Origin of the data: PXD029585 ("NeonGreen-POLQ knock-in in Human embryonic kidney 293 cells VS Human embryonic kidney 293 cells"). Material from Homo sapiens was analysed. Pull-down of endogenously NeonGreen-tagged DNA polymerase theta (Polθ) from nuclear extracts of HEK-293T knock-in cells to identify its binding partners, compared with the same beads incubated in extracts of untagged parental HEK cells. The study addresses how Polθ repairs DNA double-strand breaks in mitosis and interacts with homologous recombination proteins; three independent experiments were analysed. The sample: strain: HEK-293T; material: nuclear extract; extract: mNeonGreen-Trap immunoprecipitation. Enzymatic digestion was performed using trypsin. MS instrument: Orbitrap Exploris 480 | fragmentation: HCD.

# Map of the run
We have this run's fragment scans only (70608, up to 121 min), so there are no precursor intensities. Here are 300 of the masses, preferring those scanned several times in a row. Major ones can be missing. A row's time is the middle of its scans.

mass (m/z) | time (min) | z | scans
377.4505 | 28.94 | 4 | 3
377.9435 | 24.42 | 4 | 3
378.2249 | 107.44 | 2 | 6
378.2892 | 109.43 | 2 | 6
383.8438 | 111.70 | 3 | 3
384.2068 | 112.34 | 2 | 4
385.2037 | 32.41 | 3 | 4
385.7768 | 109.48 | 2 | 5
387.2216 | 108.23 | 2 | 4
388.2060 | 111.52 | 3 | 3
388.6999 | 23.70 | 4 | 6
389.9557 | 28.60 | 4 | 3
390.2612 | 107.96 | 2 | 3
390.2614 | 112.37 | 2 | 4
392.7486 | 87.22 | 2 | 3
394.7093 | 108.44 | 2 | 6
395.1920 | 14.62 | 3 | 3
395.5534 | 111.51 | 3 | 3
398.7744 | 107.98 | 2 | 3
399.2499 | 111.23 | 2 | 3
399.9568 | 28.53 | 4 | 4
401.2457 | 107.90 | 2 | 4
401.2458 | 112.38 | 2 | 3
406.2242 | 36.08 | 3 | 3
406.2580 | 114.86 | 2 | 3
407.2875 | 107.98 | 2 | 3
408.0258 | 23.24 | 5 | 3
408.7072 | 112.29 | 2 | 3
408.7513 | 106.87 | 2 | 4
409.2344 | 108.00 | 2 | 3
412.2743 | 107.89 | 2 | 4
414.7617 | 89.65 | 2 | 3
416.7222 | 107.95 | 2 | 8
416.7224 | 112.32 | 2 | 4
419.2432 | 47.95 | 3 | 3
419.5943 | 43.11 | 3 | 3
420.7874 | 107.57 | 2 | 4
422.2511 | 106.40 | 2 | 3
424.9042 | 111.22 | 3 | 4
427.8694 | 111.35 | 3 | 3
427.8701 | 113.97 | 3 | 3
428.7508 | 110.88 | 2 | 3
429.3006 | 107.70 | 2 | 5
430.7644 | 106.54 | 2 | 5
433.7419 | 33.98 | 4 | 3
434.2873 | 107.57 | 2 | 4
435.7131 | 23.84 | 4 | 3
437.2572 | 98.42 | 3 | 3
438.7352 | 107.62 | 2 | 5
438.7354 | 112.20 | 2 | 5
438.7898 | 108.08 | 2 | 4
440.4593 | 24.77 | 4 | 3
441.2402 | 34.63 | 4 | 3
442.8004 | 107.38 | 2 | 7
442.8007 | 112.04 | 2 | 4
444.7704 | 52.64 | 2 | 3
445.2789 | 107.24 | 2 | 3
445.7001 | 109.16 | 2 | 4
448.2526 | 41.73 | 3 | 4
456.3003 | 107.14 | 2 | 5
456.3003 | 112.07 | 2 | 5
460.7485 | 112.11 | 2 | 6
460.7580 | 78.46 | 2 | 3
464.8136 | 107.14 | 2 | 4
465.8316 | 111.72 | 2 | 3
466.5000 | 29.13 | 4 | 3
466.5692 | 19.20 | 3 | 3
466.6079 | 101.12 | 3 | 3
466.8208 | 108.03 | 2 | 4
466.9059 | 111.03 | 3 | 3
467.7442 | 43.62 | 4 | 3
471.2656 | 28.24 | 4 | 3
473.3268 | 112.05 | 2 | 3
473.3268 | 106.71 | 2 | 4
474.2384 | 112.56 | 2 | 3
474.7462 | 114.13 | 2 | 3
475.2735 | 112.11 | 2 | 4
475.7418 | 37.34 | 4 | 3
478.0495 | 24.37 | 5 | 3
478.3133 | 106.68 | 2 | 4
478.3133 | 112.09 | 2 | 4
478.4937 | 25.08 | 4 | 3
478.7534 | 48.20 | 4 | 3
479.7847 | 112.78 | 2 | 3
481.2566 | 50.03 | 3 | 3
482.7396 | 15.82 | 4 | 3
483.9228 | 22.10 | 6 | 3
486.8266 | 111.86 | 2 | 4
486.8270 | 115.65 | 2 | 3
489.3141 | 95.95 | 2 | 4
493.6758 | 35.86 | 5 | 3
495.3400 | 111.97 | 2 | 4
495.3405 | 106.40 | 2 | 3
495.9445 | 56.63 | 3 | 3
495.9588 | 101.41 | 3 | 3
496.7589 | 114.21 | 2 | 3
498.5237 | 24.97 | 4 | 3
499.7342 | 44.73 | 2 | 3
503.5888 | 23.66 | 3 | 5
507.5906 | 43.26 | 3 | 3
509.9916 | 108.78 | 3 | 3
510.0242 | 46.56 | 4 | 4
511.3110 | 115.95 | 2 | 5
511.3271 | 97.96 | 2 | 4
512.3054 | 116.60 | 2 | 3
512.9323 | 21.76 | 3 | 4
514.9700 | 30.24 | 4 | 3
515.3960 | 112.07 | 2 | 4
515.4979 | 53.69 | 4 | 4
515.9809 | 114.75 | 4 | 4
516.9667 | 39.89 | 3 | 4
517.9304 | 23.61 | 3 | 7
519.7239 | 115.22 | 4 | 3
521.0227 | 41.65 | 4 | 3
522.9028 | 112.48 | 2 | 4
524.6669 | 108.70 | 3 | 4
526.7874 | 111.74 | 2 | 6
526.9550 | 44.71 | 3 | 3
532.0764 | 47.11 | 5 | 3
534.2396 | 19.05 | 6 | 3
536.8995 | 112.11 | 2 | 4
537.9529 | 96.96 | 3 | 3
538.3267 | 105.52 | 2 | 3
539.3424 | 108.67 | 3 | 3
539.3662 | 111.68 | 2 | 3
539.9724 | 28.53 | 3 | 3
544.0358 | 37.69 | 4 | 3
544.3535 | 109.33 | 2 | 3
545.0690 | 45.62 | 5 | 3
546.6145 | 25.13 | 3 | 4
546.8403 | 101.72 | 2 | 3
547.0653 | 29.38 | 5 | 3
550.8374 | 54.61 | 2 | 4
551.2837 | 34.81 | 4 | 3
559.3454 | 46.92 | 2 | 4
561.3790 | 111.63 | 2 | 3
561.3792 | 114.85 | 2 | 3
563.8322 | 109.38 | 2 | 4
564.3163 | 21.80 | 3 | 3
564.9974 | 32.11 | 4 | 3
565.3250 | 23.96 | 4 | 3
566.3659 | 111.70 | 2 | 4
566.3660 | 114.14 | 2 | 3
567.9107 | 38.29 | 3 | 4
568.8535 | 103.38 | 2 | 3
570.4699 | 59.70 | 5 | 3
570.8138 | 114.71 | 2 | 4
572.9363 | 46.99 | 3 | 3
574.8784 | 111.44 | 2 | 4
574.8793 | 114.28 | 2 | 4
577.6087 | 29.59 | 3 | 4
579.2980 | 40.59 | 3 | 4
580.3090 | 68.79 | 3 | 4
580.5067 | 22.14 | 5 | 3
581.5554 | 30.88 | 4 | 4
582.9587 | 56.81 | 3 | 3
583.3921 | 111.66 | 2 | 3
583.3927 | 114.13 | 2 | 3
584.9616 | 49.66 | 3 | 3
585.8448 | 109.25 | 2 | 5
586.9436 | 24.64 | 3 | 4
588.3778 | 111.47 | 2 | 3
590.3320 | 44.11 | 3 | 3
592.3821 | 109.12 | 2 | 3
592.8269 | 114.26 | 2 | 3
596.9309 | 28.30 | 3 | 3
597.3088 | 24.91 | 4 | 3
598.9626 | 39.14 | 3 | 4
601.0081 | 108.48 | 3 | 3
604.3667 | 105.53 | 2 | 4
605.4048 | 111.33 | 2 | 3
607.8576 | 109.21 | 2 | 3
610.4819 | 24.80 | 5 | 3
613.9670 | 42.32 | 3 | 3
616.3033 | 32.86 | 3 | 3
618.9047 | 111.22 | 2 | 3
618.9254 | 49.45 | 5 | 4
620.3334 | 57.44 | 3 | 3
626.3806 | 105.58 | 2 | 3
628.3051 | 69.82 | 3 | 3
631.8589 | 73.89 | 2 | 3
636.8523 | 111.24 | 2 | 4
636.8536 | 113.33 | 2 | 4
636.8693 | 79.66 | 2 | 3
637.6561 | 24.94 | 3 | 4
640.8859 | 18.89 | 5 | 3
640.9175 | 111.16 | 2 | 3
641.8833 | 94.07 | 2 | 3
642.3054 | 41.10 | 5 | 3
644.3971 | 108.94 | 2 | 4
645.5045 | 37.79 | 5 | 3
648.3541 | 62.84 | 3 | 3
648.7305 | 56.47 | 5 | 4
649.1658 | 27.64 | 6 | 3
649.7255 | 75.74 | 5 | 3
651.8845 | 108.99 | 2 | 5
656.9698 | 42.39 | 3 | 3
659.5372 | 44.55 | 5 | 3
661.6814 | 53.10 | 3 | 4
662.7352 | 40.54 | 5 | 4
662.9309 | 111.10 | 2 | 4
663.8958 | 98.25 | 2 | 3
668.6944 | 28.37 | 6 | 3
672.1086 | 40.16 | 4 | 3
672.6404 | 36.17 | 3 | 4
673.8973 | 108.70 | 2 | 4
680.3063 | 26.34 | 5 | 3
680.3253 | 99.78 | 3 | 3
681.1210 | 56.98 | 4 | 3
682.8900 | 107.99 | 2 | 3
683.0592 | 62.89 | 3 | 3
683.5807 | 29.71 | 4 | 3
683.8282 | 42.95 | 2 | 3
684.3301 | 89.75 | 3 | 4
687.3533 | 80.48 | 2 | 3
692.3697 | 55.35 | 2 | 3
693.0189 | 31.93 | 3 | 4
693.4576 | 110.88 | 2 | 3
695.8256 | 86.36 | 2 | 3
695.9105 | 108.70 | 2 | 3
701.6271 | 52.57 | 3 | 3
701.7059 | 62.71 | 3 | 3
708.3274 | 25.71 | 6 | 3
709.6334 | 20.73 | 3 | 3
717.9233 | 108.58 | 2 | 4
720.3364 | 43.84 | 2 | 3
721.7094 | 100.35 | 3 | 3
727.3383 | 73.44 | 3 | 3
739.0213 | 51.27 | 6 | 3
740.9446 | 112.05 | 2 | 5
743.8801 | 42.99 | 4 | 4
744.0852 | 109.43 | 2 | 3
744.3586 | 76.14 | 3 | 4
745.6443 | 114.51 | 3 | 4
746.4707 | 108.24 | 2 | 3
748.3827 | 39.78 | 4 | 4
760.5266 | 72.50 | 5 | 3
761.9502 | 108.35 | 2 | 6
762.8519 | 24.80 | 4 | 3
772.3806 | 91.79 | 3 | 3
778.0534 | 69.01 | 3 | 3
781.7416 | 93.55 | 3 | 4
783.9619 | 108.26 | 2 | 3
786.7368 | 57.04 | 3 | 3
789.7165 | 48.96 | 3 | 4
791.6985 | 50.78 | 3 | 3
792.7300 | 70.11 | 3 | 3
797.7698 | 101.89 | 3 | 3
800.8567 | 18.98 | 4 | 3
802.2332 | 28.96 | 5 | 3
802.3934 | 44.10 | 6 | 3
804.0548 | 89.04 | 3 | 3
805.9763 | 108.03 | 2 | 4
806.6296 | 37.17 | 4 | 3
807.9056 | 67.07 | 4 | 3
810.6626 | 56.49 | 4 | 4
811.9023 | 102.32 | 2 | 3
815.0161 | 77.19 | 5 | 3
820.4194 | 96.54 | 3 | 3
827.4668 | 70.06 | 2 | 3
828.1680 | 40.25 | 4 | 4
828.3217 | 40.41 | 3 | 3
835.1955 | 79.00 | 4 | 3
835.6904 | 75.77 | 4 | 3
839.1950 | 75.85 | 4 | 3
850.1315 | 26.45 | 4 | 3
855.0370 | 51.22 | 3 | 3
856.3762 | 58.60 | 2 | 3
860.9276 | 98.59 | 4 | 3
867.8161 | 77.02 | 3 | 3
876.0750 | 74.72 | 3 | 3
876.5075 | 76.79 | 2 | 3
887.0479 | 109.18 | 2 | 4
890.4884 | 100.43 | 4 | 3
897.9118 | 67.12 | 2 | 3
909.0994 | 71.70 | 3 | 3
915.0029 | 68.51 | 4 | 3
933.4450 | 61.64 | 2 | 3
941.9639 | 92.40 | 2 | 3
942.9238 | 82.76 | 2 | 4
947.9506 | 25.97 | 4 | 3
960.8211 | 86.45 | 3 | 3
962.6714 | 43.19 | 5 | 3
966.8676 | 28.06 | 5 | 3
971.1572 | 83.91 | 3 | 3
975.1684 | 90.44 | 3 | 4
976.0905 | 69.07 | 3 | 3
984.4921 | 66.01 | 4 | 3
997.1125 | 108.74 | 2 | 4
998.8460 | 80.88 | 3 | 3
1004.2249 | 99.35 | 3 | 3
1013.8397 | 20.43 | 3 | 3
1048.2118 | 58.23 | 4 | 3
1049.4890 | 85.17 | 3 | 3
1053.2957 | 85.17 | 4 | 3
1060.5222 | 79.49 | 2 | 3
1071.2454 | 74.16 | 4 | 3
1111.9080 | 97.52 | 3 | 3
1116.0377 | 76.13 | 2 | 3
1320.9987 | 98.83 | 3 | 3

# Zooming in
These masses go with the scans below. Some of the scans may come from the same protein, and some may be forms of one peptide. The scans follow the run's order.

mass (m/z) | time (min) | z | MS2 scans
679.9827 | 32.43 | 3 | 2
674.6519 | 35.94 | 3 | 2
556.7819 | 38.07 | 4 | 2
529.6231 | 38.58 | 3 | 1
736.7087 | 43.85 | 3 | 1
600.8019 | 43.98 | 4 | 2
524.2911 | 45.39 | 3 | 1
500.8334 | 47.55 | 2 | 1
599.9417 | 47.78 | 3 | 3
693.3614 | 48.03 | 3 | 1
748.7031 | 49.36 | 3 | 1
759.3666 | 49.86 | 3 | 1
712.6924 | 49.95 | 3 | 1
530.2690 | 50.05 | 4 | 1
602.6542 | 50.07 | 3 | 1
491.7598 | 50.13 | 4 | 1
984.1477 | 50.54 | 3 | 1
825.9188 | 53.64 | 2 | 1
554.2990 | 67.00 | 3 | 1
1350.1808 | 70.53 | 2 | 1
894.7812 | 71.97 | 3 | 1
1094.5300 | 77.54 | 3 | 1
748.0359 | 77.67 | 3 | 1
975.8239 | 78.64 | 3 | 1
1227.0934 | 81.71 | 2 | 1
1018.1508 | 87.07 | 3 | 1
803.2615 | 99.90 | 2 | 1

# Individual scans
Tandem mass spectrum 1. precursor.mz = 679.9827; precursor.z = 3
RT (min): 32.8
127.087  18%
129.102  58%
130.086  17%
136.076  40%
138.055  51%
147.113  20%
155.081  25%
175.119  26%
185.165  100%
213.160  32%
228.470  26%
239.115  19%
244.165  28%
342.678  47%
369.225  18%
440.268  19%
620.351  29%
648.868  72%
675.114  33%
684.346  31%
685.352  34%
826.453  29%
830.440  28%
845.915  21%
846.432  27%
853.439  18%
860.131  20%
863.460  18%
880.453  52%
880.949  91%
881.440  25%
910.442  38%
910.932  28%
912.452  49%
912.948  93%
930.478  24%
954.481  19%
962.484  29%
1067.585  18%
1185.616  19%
Annotation:
147.113 y1
244.165 y2
830.440 y7
845.915 y14^2
910.442 y15^2
129.102 y1-H2O
130.086 y1-NH3
155.081 b2-CH4SO
136.076 imm. Y
Match: AM(+15.99)ESTESRHYPVFENPK
Certainty: good

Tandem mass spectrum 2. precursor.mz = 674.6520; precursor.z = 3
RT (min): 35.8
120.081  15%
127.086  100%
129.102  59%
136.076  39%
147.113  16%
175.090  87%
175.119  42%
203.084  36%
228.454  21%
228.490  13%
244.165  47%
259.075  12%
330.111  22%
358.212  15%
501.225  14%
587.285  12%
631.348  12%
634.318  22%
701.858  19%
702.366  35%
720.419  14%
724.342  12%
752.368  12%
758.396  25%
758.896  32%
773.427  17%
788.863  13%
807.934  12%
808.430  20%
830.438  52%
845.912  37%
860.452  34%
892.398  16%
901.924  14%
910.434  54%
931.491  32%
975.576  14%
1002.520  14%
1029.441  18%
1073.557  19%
Against scan 1, the neutral mass is about 15.99 Da lighter. Recurring here: that scan's y1, y2, y7, y14^2 and y15^2.
Annotation:
147.113 y1
244.165 y2
634.318 y5
830.438 y7
845.912 y14^2
910.434 y15^2
203.084 b2
1029.441 b9
129.102 y1-H2O
901.924 y15-NH3^2
175.090 a2
587.285 int(PVFEN)
120.081 imm. F
136.076 imm. Y
Match: AMESTESRHYPVFENPK
Certainty: firm

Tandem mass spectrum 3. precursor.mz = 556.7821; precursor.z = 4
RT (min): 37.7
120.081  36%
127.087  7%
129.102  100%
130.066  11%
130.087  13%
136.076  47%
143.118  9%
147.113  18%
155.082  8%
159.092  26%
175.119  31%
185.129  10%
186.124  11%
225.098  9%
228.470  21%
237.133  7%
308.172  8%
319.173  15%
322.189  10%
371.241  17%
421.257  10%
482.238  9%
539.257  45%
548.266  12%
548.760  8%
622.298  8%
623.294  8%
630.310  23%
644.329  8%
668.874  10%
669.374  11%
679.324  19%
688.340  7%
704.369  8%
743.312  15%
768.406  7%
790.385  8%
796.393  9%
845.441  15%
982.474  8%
Annotation:
147.113 y1
630.310 y5
845.441 y7
186.124 b2
129.102 y1-H2O
130.087 y1-NH3
130.066 y2-NH3^2
136.076 imm. Y
159.092 imm. W
Match: KGLKDM(+15.99)GYGNWISKPQEEK
Certainty: tentative

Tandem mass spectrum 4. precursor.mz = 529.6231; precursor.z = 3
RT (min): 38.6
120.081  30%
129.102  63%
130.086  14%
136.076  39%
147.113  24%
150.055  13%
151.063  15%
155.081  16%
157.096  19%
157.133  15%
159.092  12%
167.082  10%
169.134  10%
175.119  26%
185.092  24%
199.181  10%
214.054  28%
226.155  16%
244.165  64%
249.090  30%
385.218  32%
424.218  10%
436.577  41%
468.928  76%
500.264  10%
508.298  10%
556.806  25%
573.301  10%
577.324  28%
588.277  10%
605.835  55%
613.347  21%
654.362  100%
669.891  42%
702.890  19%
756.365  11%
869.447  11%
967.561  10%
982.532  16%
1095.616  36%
Annotation:
147.113 y1
244.165 y2
500.264 y9^2
556.806 y10^2
613.347 y11^2
669.891 y12^2
249.090 b2
129.102 y1-H2O
130.086 y1-NH3
226.155 y2-H2O
185.092 b2-CH4SO
Match: TM(+15.99)LLLSRSPEAQPK
Certainty: good

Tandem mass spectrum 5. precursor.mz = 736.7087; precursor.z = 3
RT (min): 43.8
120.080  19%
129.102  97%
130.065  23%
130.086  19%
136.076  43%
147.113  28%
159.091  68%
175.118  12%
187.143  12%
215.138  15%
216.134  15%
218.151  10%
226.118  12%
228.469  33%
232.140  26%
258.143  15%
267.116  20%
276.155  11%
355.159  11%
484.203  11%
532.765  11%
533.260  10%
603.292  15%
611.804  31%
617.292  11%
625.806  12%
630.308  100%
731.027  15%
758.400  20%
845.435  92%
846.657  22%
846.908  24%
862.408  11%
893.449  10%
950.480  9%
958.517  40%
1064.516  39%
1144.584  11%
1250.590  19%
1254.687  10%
Annotation:
147.113 y1
276.155 y2
533.260 y4
630.308 y5
758.400 y6
845.435 y7
958.517 y8
1144.584 y9
893.449 b8
950.480 b9
1064.516 b10
532.765 b10^2
1250.590 b11
625.806 b11^2
129.102 y1-H2O
130.086 y1-NH3
258.143 y2-H2O
617.292 b11-NH3^2
731.027 parent-NH3^3
216.134 int(SK)
226.118 int(PQ)
355.159 int(PQE)
484.203 int(PQEE)
136.076 imm. Y
159.091 imm. W
Match: KGLKDMGYGNWISKPQEEK
Certainty: firm

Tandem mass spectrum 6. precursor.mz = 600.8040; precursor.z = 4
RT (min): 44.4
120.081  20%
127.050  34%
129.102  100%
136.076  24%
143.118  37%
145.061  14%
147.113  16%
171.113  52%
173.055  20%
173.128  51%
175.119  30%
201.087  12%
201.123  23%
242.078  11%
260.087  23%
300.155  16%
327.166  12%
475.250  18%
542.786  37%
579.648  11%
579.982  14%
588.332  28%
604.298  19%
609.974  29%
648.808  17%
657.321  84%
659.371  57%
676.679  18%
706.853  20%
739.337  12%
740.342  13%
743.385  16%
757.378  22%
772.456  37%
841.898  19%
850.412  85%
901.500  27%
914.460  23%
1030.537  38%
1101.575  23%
Annotation:
175.119 y1
542.786 y9^2
657.321 y11^2
706.853 y12^2
757.378 y13^2
850.412 y15^2
914.460 y16^2
609.974 y16^3
676.679 y18^3
743.385 y20^3
173.055 b2
260.087 b3
648.808 y11-NH3^2
841.898 y15-NH3^2
242.078 b3-H2O
145.061 a2
173.128 int(SL-CO)
201.087 int(AE)
201.123 int(SL)
Match: GDSLSLKGETVNDCHAEIISRR
Certainty: good

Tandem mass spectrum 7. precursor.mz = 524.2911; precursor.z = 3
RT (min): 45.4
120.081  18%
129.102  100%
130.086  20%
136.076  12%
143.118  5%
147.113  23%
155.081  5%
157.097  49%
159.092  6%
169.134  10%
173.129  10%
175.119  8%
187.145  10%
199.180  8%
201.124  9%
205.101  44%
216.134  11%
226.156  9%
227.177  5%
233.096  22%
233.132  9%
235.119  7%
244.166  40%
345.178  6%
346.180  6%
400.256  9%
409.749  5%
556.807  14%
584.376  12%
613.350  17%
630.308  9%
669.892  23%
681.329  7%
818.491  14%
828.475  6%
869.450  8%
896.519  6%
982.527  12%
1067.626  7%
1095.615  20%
Against scan 4, this peptide measures about 16.00 Da lighter. Shared peaks include scan 4's y1, y2, y10^2, y11^2 and y12^2. Moved by the same mass: that scan's b2 to 233.096.
Annotation:
147.113 y1
244.166 y2
556.807 y10^2
613.350 y11^2
669.892 y12^2
233.096 b2
346.180 b3
129.102 y1-H2O
130.086 y1-NH3
226.156 y2-H2O
205.101 a2
Match: TMLLLSRSPEAQPK
Certainty: good

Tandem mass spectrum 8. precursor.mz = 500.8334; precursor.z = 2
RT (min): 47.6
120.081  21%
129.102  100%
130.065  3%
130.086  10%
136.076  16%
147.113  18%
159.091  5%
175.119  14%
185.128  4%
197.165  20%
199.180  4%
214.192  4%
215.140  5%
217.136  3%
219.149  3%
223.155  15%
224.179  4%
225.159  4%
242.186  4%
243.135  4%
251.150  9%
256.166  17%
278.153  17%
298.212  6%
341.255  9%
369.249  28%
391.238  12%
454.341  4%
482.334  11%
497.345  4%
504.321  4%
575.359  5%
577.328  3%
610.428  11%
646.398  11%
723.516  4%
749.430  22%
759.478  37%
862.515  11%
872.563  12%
Annotation:
147.113 y1
278.153 y2
391.238 y3
504.321 y4
575.359 y5
646.398 y6
759.478 y7
872.563 y8
242.186 b2
497.345 b5
610.428 b6
723.516 b7
129.102 y1-H2O
130.086 y1-NH3
225.159 b2-NH3
214.192 a2
256.166 int(LAA)
298.212 int(ILA)
369.249 int(ILAA)
Match: KILAAIIMK
Certainty: firm

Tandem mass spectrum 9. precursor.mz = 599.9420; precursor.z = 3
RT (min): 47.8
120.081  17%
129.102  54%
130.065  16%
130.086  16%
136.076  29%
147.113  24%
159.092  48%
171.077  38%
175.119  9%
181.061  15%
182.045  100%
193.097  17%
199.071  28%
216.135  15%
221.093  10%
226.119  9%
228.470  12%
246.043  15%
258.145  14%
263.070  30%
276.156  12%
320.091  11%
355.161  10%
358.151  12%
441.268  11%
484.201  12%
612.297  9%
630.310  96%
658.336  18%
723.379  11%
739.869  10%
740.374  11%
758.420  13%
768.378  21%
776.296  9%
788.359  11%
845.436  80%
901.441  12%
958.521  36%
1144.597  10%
Against scan 5, the neutral mass is about 410.30 Da lighter. Shared peaks include that scan's y1, y2, y5, y7, y8 and y9.
Annotation:
147.113 y1
276.156 y2
630.310 y5
845.436 y7
958.521 y8
1144.597 y9
658.336 y11^2
739.869 y12^2
768.378 y13^2
263.070 b2
320.091 b3
129.102 y1-H2O
130.086 y1-NH3
258.145 y2-H2O
612.297 y5-H2O
199.071 b2-CH4SO
776.296 b7-CH4SO
193.097 int(GY-CO)
216.135 int(SK)
221.093 int(GY)
226.119 int(PQ)
355.161 int(PQE)
358.151 int(GNW)
484.201 int(PQEE)
136.076 imm. Y
159.092 imm. W
740.374 y12^2 iso1
Match: DM(+15.99)GYGNWISKPQEEK
Certainty: firm

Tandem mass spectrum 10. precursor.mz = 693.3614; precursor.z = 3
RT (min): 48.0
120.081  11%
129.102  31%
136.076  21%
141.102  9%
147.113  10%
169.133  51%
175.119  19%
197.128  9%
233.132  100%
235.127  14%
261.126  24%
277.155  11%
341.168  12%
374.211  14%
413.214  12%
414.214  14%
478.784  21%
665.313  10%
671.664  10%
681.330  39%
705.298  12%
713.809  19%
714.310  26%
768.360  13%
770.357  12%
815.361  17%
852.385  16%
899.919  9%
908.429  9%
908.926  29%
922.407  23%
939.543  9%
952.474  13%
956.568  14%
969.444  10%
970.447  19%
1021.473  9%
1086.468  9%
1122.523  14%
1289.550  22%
Annotation:
175.119 y1
956.568 y9
478.784 y9^2
922.407 b8
1021.473 b9
1122.523 b10
939.543 y9-NH3
120.081 imm. F
Match: AERMGFTEVTPVTGASLRR
Certainty: tentative

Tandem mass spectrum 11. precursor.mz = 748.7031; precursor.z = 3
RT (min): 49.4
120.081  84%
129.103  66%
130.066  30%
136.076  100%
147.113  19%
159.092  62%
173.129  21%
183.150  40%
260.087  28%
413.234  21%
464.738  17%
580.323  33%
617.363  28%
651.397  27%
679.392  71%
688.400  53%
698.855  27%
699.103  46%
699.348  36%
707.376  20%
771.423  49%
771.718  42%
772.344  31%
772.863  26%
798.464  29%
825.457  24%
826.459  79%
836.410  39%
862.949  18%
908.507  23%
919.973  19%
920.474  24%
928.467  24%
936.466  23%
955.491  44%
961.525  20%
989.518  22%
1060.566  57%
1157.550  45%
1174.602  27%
Against scan 6, the neutral mass is about 156.10 Da lighter. Recurring here: scan 6's b3. Shifted by that mass, divided by the ion's charge: that scan's y9^2 to 464.738 (y8^2 here), y16^2 to 836.410 (y15^2 here).
Annotation:
617.363 y5
688.400 y6
825.457 y7
413.234 y7^2
928.467 y8
464.738 y8^2
1157.550 y10
836.410 y15^2
936.466 y17^2
260.087 b3
Match: GDSLSLKGETVNDCHAEIISR
Certainty: good

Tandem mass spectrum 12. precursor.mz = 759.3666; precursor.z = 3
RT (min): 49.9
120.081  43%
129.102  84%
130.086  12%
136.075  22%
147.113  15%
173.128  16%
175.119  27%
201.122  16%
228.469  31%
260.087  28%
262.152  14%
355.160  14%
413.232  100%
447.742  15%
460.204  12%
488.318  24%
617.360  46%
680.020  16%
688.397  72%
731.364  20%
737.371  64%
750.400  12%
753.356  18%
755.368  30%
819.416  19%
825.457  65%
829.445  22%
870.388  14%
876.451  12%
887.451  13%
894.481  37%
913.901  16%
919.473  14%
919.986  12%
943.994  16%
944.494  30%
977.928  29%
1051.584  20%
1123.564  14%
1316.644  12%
Compared with scan 11, this peptide measures about 31.99 Da heavier. The peaks in common include that scan's b3, y5, y6, y7 and y7^2.
Annotation:
175.119 y1
262.152 y2
488.318 y4
617.360 y5
688.397 y6
825.457 y7
413.232 y7^2
260.087 b3
460.204 b5
887.451 b9
355.160 b4-H2O
753.356 parent-H2O^3
173.128 int(SL-CO)
201.122 int(SL)
Match: GDSLSLKGETVNDC(+31.99)HAEIISR
Certainty: good

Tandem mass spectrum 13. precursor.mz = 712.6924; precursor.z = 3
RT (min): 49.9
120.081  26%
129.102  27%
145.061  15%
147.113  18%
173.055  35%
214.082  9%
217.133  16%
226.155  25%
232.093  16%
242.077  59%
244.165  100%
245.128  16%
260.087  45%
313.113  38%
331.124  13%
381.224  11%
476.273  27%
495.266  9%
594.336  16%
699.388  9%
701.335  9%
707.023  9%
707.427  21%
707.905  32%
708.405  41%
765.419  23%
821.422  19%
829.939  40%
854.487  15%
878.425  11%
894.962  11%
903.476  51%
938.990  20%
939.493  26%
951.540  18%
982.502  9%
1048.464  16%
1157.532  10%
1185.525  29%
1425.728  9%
Annotation:
147.113 y1
244.165 y2
381.224 y3
495.266 y4
594.336 y5
854.487 y7
951.540 y8
476.273 y8^2
707.905 y12^2
765.419 y13^2
829.939 y14^2
903.476 y15^2
938.990 y16^2
982.502 y17^2
173.055 b2
260.087 b3
331.124 b4
1048.464 b10
1185.525 b11
878.425 b16^2
129.102 y1-H2O
226.155 y2-H2O
699.388 y12-NH3^2
821.422 y14-NH3^2
894.962 y15-NH3^2
242.077 b3-H2O
313.113 b4-H2O
145.061 a2
232.093 a3
1157.532 a11
217.133 int(PF-CO)
245.128 int(PF)
120.081 imm. F
708.405 y12^2 iso1
939.493 y16^2 iso1
Match: DGSAFEDGLRHPFIVNHPK
Certainty: firm

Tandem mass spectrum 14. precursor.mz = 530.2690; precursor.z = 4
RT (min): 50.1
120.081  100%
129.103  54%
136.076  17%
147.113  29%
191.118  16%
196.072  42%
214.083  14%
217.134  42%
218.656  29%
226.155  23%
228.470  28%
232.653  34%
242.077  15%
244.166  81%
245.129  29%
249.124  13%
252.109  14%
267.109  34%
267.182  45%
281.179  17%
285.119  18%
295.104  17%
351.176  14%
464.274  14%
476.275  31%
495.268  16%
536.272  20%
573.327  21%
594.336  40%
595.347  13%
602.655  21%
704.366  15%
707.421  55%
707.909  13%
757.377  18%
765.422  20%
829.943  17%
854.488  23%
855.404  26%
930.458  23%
Relative to scan 13, the neutral mass is about 18.01 Da lighter. The peaks in common include scan 13's y2, y4, y5, y7, y8^2, y12^2, y13^2 and y14^2. Shifted by that mass: that scan's b3 to 242.077.
Annotation:
147.113 y1
244.166 y2
191.118 y3^2
495.268 y4
594.336 y5
707.421 y6
854.488 y7
476.275 y8^2
707.909 y12^2
765.422 y13^2
829.943 y14^2
602.655 y15^3
242.077 b3
129.103 y1-H2O
226.155 y2-H2O
295.104 b4-H2O
214.083 a3
217.134 int(PF-CO)
245.129 int(PF)
252.109 int(NH)
351.176 int(VNH)
464.274 int(GLRH)
120.081 imm. F
Match: D(-18.01)GSAFEDGLRHPFIVNHPK
Certainty: tentative
Other contenders: DGS(-18.01)AFEDGLRHPFIVNHPK (speculative)
The fragments leave the site open.

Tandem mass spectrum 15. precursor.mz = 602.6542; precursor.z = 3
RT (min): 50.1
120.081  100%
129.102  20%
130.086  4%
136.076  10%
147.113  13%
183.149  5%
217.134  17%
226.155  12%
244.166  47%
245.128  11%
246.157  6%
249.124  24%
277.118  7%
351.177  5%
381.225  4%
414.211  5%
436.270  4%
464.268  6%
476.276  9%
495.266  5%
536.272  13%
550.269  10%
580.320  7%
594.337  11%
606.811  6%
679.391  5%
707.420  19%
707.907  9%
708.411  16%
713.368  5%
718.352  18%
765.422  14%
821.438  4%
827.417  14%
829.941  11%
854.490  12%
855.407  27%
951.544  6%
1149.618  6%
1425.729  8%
Compared with scan 13, this peptide measures about 330.11 Da lighter. Shared peaks include that scan's y4, y5, y7, y8, y8^2, y12^2, y13^2 and y14^2. Shifted by that mass, divided by the ion's charge: that scan's b10 to 718.352 (b6 here), b11 to 855.407 (b7 here), b16^2 to 713.368 (b12^2 here).
Annotation:
147.113 y1
244.166 y2
381.225 y3
495.266 y4
594.337 y5
707.420 y6
854.490 y7
951.544 y8
476.276 y8^2
679.391 y11^2
707.907 y12^2
765.422 y13^2
829.941 y14^2
277.118 b2
718.352 b6
855.407 b7
550.269 b9^2
606.811 b10^2
1425.729 b12
713.368 b12^2
129.102 y1-H2O
130.086 y1-NH3
226.155 y2-H2O
249.124 a2
827.417 a7
217.134 int(PF-CO)
245.128 int(PF)
351.177 int(VNH)
120.081 imm. F
Match: FEDGLRHPFIVNHPK
Certainty: firm

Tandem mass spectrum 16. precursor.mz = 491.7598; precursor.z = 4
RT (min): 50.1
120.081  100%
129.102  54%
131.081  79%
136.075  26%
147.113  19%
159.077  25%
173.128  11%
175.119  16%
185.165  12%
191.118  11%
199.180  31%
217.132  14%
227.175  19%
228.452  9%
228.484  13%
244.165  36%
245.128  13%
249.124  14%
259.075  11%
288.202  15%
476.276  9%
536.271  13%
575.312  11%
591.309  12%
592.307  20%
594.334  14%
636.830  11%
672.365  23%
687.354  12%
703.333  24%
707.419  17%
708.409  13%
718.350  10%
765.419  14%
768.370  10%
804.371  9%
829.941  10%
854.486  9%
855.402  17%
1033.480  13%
Compared with scan 15, this peptide measures about 158.07 Da heavier. Shared peaks include scan 15's y1, y2, y5, y6, y7, y8^2, y13^2 and y14^2.
Annotation:
147.113 y1
244.165 y2
191.118 y3^2
594.334 y5
707.419 y6
854.486 y7
476.276 y8^2
765.419 y13^2
829.941 y14^2
159.077 b2
129.102 y1-H2O
131.081 a2
217.132 int(PF-CO)
245.128 int(PF)
120.081 imm. F
Match: SAFEDGLRHPFIVNHPK
Certainty: firm

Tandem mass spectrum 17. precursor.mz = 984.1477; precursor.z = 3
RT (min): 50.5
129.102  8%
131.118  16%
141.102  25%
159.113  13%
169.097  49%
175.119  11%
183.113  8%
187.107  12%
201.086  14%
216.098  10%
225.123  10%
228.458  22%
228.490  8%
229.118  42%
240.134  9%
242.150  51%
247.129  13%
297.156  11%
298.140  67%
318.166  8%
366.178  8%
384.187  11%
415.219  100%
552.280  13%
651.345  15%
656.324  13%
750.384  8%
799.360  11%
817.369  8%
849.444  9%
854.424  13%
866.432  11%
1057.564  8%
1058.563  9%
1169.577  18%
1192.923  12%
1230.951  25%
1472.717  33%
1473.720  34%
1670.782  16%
Annotation:
247.129 y2
318.166 y3
415.219 y4
187.107 b2
817.369 b10
1670.782 b18
229.118 y2-H2O
854.424 y9-NH3
169.097 b2-H2O
240.134 b3-H2O
297.156 b4-H2O
799.360 b10-H2O
159.113 a2
216.098 int(GAS)
242.150 int(AAV)
298.140 int(PAE)
384.187 int(SQPA)
656.324 int(PAKETE)
Match: SVAGASSEGAPAKETEPTPASGPAAVSQPAEV
Certainty: tentative

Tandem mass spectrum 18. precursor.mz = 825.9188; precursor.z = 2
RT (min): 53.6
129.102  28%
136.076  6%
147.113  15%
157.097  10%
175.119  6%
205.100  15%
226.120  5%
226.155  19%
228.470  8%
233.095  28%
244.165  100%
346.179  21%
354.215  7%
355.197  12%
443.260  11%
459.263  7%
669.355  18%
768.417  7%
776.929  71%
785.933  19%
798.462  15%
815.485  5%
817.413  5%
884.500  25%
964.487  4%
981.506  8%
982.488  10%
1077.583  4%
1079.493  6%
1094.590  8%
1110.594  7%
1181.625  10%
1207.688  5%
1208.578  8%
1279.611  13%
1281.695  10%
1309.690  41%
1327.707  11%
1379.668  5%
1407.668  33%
Relative to scan 7, the neutral mass is about 79.97 Da heavier. Shared peaks include scan 7's b2, b3, y1 and y2.
Annotation:
147.113 y1
244.165 y2
443.260 y4
669.355 y6
1079.493 y9
233.095 b2
346.179 b3
459.263 b4
815.485 b7
982.488 b8
1208.578 b10
1279.611 b11
1407.668 b12
129.102 y1-H2O
226.155 y2-H2O
354.215 y3-H2O
355.197 y3-NH3
981.506 y9-H3PO4
1094.590 y10-H3PO4
1207.688 y11-H3PO4
798.462 b7-NH3
884.500 b8-H3PO4
1110.594 b10-H3PO4
1181.625 b11-H3PO4
1309.690 b12-H3PO4
205.100 a2
1379.668 a12
776.929 parent-H3PO4^2
817.413 parent-NH3^2
226.120 int(QP)
Match: TMLLLSRS(+79.97)PEAQPK
Certainty: good

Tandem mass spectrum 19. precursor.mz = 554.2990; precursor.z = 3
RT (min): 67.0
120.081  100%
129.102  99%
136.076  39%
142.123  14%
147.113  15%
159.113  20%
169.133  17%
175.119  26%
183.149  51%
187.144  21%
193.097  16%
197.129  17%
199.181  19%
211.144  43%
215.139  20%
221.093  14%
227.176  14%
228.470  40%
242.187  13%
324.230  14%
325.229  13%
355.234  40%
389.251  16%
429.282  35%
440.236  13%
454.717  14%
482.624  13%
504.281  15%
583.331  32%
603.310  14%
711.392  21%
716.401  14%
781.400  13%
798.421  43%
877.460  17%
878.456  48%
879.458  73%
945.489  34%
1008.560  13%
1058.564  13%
Annotation:
175.119 y1
389.251 y3
583.331 y5
711.392 y6
798.421 y7
945.489 y8
1058.564 y9
603.310 b6
716.401 b7
781.400 y7-NH3
159.113 a2
120.081 imm. F
136.076 imm. Y
Match: SVT(-18.01)LGYLFSQGHLTR
Certainty: tentative
Other contenders: S(-18.01)VTLGYLFSQGHLTR (speculative)
The fragments leave the site open.

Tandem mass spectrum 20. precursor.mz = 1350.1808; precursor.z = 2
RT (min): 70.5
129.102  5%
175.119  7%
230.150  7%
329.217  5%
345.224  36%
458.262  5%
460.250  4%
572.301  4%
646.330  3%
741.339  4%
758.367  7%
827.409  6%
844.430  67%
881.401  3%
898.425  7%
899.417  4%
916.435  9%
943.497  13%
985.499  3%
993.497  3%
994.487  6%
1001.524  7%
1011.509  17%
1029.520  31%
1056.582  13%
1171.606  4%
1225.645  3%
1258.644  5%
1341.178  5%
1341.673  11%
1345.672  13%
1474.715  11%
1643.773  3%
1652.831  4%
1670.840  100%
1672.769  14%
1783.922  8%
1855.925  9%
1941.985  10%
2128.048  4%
Annotation:
175.119 y1
345.224 y3
460.250 y4
646.330 y5
844.430 y7
943.497 y8
1056.582 y9
1171.606 y10
1258.644 y11
1345.672 y12
1474.715 y13
1670.840 y15
1783.922 y16
1941.985 y18
2128.048 y20
230.150 b2
329.217 b3
458.262 b4
572.301 b5
758.367 b7
916.435 b9
1029.520 b10
1225.645 b12
1643.773 b16
1855.925 b18
827.409 y7-NH3
1652.831 y15-H2O
741.339 b7-NH3
898.425 b9-H2O
899.417 b9-NH3
1011.509 b10-H2O
1001.524 a10
1341.178 parent-H2O^2
1341.673 parent-NH3^2
Match: TKVENGEGTIPVESSDIVPTWDGIR
Certainty: firm

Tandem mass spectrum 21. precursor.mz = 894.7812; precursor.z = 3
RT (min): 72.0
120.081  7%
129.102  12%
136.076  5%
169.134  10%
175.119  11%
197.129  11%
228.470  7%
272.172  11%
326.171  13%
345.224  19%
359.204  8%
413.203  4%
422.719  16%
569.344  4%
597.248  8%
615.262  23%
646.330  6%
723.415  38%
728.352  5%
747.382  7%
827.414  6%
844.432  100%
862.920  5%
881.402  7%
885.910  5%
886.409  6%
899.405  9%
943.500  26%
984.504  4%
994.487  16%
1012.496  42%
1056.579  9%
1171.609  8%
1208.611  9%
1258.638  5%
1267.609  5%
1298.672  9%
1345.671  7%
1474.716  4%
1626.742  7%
Against scan 20, this peptide measures about 17.03 Da lighter. Shared peaks include scan 20's y5, y7, y8, y9, y10, y11, y12 and y13. Moved by the same mass: that scan's b9 to 899.405, b10 to 1012.496, b12 to 1208.611, b16 to 1626.742.
Annotation:
175.119 y1
345.224 y3
646.330 y5
747.382 y6
844.432 y7
422.719 y7^2
943.500 y8
1056.579 y9
1171.609 y10
1258.638 y11
1345.671 y12
1474.716 y13
899.405 b9
1012.496 b10
1208.611 b12
1626.742 b16
827.414 y7-NH3
881.402 b9-H2O
994.487 b10-H2O
984.504 a10
169.134 int(PV-CO)
197.129 int(PV)
326.171 int(PVE)
413.203 int(PVES)
615.262 int(PVESSD)
Match: TKVEN(-17.03)GEGTIPVESSDIVPTWDGIR
Certainty: fair

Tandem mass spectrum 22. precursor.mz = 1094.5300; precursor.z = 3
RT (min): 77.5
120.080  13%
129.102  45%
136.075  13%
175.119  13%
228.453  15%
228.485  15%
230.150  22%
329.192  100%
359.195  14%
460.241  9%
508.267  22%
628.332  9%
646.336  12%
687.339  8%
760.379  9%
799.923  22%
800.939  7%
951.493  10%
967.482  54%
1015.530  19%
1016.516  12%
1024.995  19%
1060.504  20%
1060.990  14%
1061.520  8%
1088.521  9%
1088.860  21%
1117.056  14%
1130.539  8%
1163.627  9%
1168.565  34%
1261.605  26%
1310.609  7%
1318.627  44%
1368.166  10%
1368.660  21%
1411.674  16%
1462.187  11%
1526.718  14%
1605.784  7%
Annotation:
175.119 y1
329.192 y3
1015.530 y10
508.267 y10^2
1130.539 y11
799.923 y15^2
967.482 y18^2
1024.995 y19^2
1060.504 y20^2
1117.056 y21^2
1168.565 y22^2
1261.605 y23^2
1318.627 y24^2
1368.166 y25^2
1411.674 y26^2
1462.187 y27^2
1526.718 y28^2
230.150 b2
359.195 b3
460.241 b4
646.336 b6
760.379 b7
628.332 b6-H2O
1310.609 b24-H2O^2
1088.521 parent-H2O^3
1088.860 parent-NH3^3
136.075 imm. Y
1368.660 y25^2 iso1
Match: TKETSVNWCLADGYDLEILDGTRGTVDGPR
Certainty: firm

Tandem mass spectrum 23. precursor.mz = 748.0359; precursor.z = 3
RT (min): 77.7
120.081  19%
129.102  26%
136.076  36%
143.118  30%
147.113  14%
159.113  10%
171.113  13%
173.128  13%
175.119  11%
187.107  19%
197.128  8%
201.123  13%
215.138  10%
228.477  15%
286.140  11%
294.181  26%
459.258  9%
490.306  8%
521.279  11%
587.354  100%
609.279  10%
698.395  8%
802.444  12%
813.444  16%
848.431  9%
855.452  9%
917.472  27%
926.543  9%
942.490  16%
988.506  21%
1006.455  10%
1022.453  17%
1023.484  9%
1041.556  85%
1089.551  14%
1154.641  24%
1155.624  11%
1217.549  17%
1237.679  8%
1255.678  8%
Annotation:
147.113 y1
1022.453 y10
201.123 b2
848.431 b7
129.102 y1-H2O
173.128 a2
120.081 imm. F
136.076 imm. Y
Match: TVSFHLYISTAPCGDGALFDK
Certainty: tentative
Probable co-eluting peptide: VSLERLDLDLTADSQPPVFK/3 at m/z 748.40, with b2 187.107, y2 294.181, y4 490.306, y5 587.354, y7 802.444, b7 813.444, y8 917.472, y9 988.506, b9 1041.556, y10 1089.551, b10 1154.641

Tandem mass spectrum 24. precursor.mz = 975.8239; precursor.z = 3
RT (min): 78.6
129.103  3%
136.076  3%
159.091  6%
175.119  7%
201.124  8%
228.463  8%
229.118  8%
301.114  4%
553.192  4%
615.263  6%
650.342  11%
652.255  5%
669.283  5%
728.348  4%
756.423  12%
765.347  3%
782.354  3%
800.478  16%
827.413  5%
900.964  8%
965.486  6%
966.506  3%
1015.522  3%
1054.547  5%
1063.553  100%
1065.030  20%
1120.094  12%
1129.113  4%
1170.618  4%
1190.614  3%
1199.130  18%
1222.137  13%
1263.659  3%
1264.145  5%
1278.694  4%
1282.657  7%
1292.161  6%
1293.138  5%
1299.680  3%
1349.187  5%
Annotation:
175.119 y1
800.478 y7
1299.680 y11
650.342 y11^2
756.423 y13^2
900.964 y16^2
965.486 y17^2
1063.553 y19^2
1120.094 y20^2
1170.618 y21^2
1199.130 y22^2
1263.659 y23^2
1292.161 y24^2
1349.187 y25^2
229.118 b2
1282.657 y11-NH3
1054.547 y19-H2O^2
1190.614 y22-NH3^2
669.283 b7-H2O
201.124 a2
301.114 int(ENG)
615.263 int(PVESSD)
159.091 imm. W
Match: VENGEGTIPVESSDIVPTWDGIRLGER
Certainty: firm

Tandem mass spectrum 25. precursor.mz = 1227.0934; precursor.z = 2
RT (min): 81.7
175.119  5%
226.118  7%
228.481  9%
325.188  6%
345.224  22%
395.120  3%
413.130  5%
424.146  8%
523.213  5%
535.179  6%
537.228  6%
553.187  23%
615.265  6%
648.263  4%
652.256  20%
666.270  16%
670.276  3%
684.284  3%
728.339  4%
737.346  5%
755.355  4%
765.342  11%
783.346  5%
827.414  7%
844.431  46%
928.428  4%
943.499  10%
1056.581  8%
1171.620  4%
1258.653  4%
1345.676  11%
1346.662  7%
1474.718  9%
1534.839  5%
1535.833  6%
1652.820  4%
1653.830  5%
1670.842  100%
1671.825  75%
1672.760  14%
Compared with scan 20, this peptide measures about 246.17 Da lighter. The peaks in common include that scan's y7, y8, y9, y10, y11, y12, y13 and y15. Shifted by that mass: that scan's b9 to 670.276 (b7 here), b10 to 783.346 (b8 here).
Annotation:
175.119 y1
345.224 y3
844.431 y7
943.499 y8
1056.581 y9
1171.620 y10
1258.653 y11
1345.676 y12
1474.718 y13
1670.842 y15
670.276 b7
783.346 b8
827.414 y7-NH3
1652.820 y15-H2O
1653.830 y15-NH3
652.256 b7-H2O
765.342 b8-H2O
755.355 a8
413.130 int(EN(-17.03)GE)
615.265 int(PVESSD)
Match: VEN(-17.03)GEGTIPVESSDIVPTWDGIR
Certainty: fair

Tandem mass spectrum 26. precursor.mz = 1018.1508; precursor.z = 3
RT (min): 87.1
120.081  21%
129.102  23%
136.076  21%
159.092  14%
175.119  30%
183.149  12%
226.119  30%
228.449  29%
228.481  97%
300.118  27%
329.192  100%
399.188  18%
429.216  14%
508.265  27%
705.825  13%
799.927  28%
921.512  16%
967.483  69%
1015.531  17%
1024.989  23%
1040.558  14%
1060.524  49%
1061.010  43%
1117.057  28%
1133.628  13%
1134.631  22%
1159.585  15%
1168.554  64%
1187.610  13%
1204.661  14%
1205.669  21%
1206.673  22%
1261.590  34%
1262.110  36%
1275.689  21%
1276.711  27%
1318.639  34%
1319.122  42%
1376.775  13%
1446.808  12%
Compared with scan 22, the neutral mass is about 229.14 Da lighter. Shared peaks include that scan's y15^2, y18^2, y19^2, y20^2, y21^2, y22^2, y23^2 and y24^2.
Annotation:
175.119 y1
329.192 y3
1015.531 y10
508.265 y10^2
799.927 y15^2
967.483 y18^2
1024.989 y19^2
1060.524 y20^2
1117.057 y21^2
1168.554 y22^2
1261.590 y23^2
1318.639 y24^2
300.118 b3-H2O
399.188 b4-H2O
136.076 imm. Y
159.092 imm. W
Match: ETSVNWCLADGYDLEILDGTRGTVDGPR
Certainty: good

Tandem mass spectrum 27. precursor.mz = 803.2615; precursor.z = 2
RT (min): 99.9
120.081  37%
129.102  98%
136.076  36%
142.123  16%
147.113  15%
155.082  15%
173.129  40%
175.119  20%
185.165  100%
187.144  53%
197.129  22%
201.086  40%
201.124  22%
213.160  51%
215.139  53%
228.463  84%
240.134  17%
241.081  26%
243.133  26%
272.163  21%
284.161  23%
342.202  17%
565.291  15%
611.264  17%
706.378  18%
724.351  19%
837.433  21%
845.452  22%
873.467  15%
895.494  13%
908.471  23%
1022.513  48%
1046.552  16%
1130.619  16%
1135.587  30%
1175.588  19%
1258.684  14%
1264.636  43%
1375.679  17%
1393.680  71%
Annotation: no assignments
Match: unidentified

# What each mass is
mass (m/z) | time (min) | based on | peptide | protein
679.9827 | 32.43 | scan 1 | AM(+15.99)ESTESRHYPVFENPK | ADAR
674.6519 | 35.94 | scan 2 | AMESTESRHYPVFENPK | ADAR
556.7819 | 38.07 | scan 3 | KGLKDM(+15.99)GYGNWISKPQEEK (uncertain) | ADAR, if the peptide is right
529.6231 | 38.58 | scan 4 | TM(+15.99)LLLSRSPEAQPK | ADAR
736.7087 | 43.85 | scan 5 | KGLKDMGYGNWISKPQEEK | ADAR
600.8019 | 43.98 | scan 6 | GDSLSLKGETVNDCHAEIISRR | ADAR
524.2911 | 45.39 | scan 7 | TMLLLSRSPEAQPK | ADAR
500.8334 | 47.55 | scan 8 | KILAAIIMK | ADAR
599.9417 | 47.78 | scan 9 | DM(+15.99)GYGNWISKPQEEK | ADAR
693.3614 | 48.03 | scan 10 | AERMGFTEVTPVTGASLRR (uncertain) | ADAR, if the peptide is right
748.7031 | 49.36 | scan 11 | GDSLSLKGETVNDCHAEIISR | ADAR
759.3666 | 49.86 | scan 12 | GDSLSLKGETVNDC(+31.99)HAEIISR | ADAR
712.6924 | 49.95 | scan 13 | DGSAFEDGLRHPFIVNHPK | ADAR
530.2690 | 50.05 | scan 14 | D(-18.01)GSAFEDGLRHPFIVNHPK (site uncertain) | ADAR
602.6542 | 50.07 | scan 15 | FEDGLRHPFIVNHPK | ADAR
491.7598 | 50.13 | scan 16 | SAFEDGLRHPFIVNHPK | ADAR
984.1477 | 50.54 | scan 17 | SVAGASSEGAPAKETEPTPASGPAAVSQPAEV (uncertain) | ZNF324, if the peptide is right
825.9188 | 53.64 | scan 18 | TMLLLSRS(+79.97)PEAQPK | ADAR
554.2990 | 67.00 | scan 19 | SVT(-18.01)LGYLFSQGHLTR (site uncertain) | ADAR
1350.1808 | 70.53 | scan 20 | TKVENGEGTIPVESSDIVPTWDGIR | ADAR
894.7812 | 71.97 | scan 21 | TKVEN(-17.03)GEGTIPVESSDIVPTWDGIR (uncertain) | ADAR, if the peptide is right
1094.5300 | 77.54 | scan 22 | TKETSVNWCLADGYDLEILDGTRGTVDGPR | ADAR
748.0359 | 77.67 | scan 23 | TVSFHLYISTAPCGDGALFDK (uncertain) | ADAR, if the peptide is right
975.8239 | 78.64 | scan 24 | VENGEGTIPVESSDIVPTWDGIRLGER | ADAR
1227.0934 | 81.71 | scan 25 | VEN(-17.03)GEGTIPVESSDIVPTWDGIR (uncertain) | ADAR, if the peptide is right
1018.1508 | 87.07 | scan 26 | ETSVNWCLADGYDLEILDGTRGTVDGPR | ADAR
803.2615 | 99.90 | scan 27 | unassigned | -

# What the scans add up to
- Scans 1, 2, 4, 5, 6, 7, 8, 9, 11, 12, 13, 14, 15, 16, 18, 19, 20, 22, 24 and 26: 15 peptides of Double-stranded RNA-specific adenosine deaminase (ADAR, P55265). These scans cover residues 818-831, 867-875, 896-917, 980-996, 1002-1030, 1064-1078, 1087-1105, 1121-1150 and 1201-1219 of its 1226 residues. Scans 3, 10, 21, 23 and 25 may belong here too.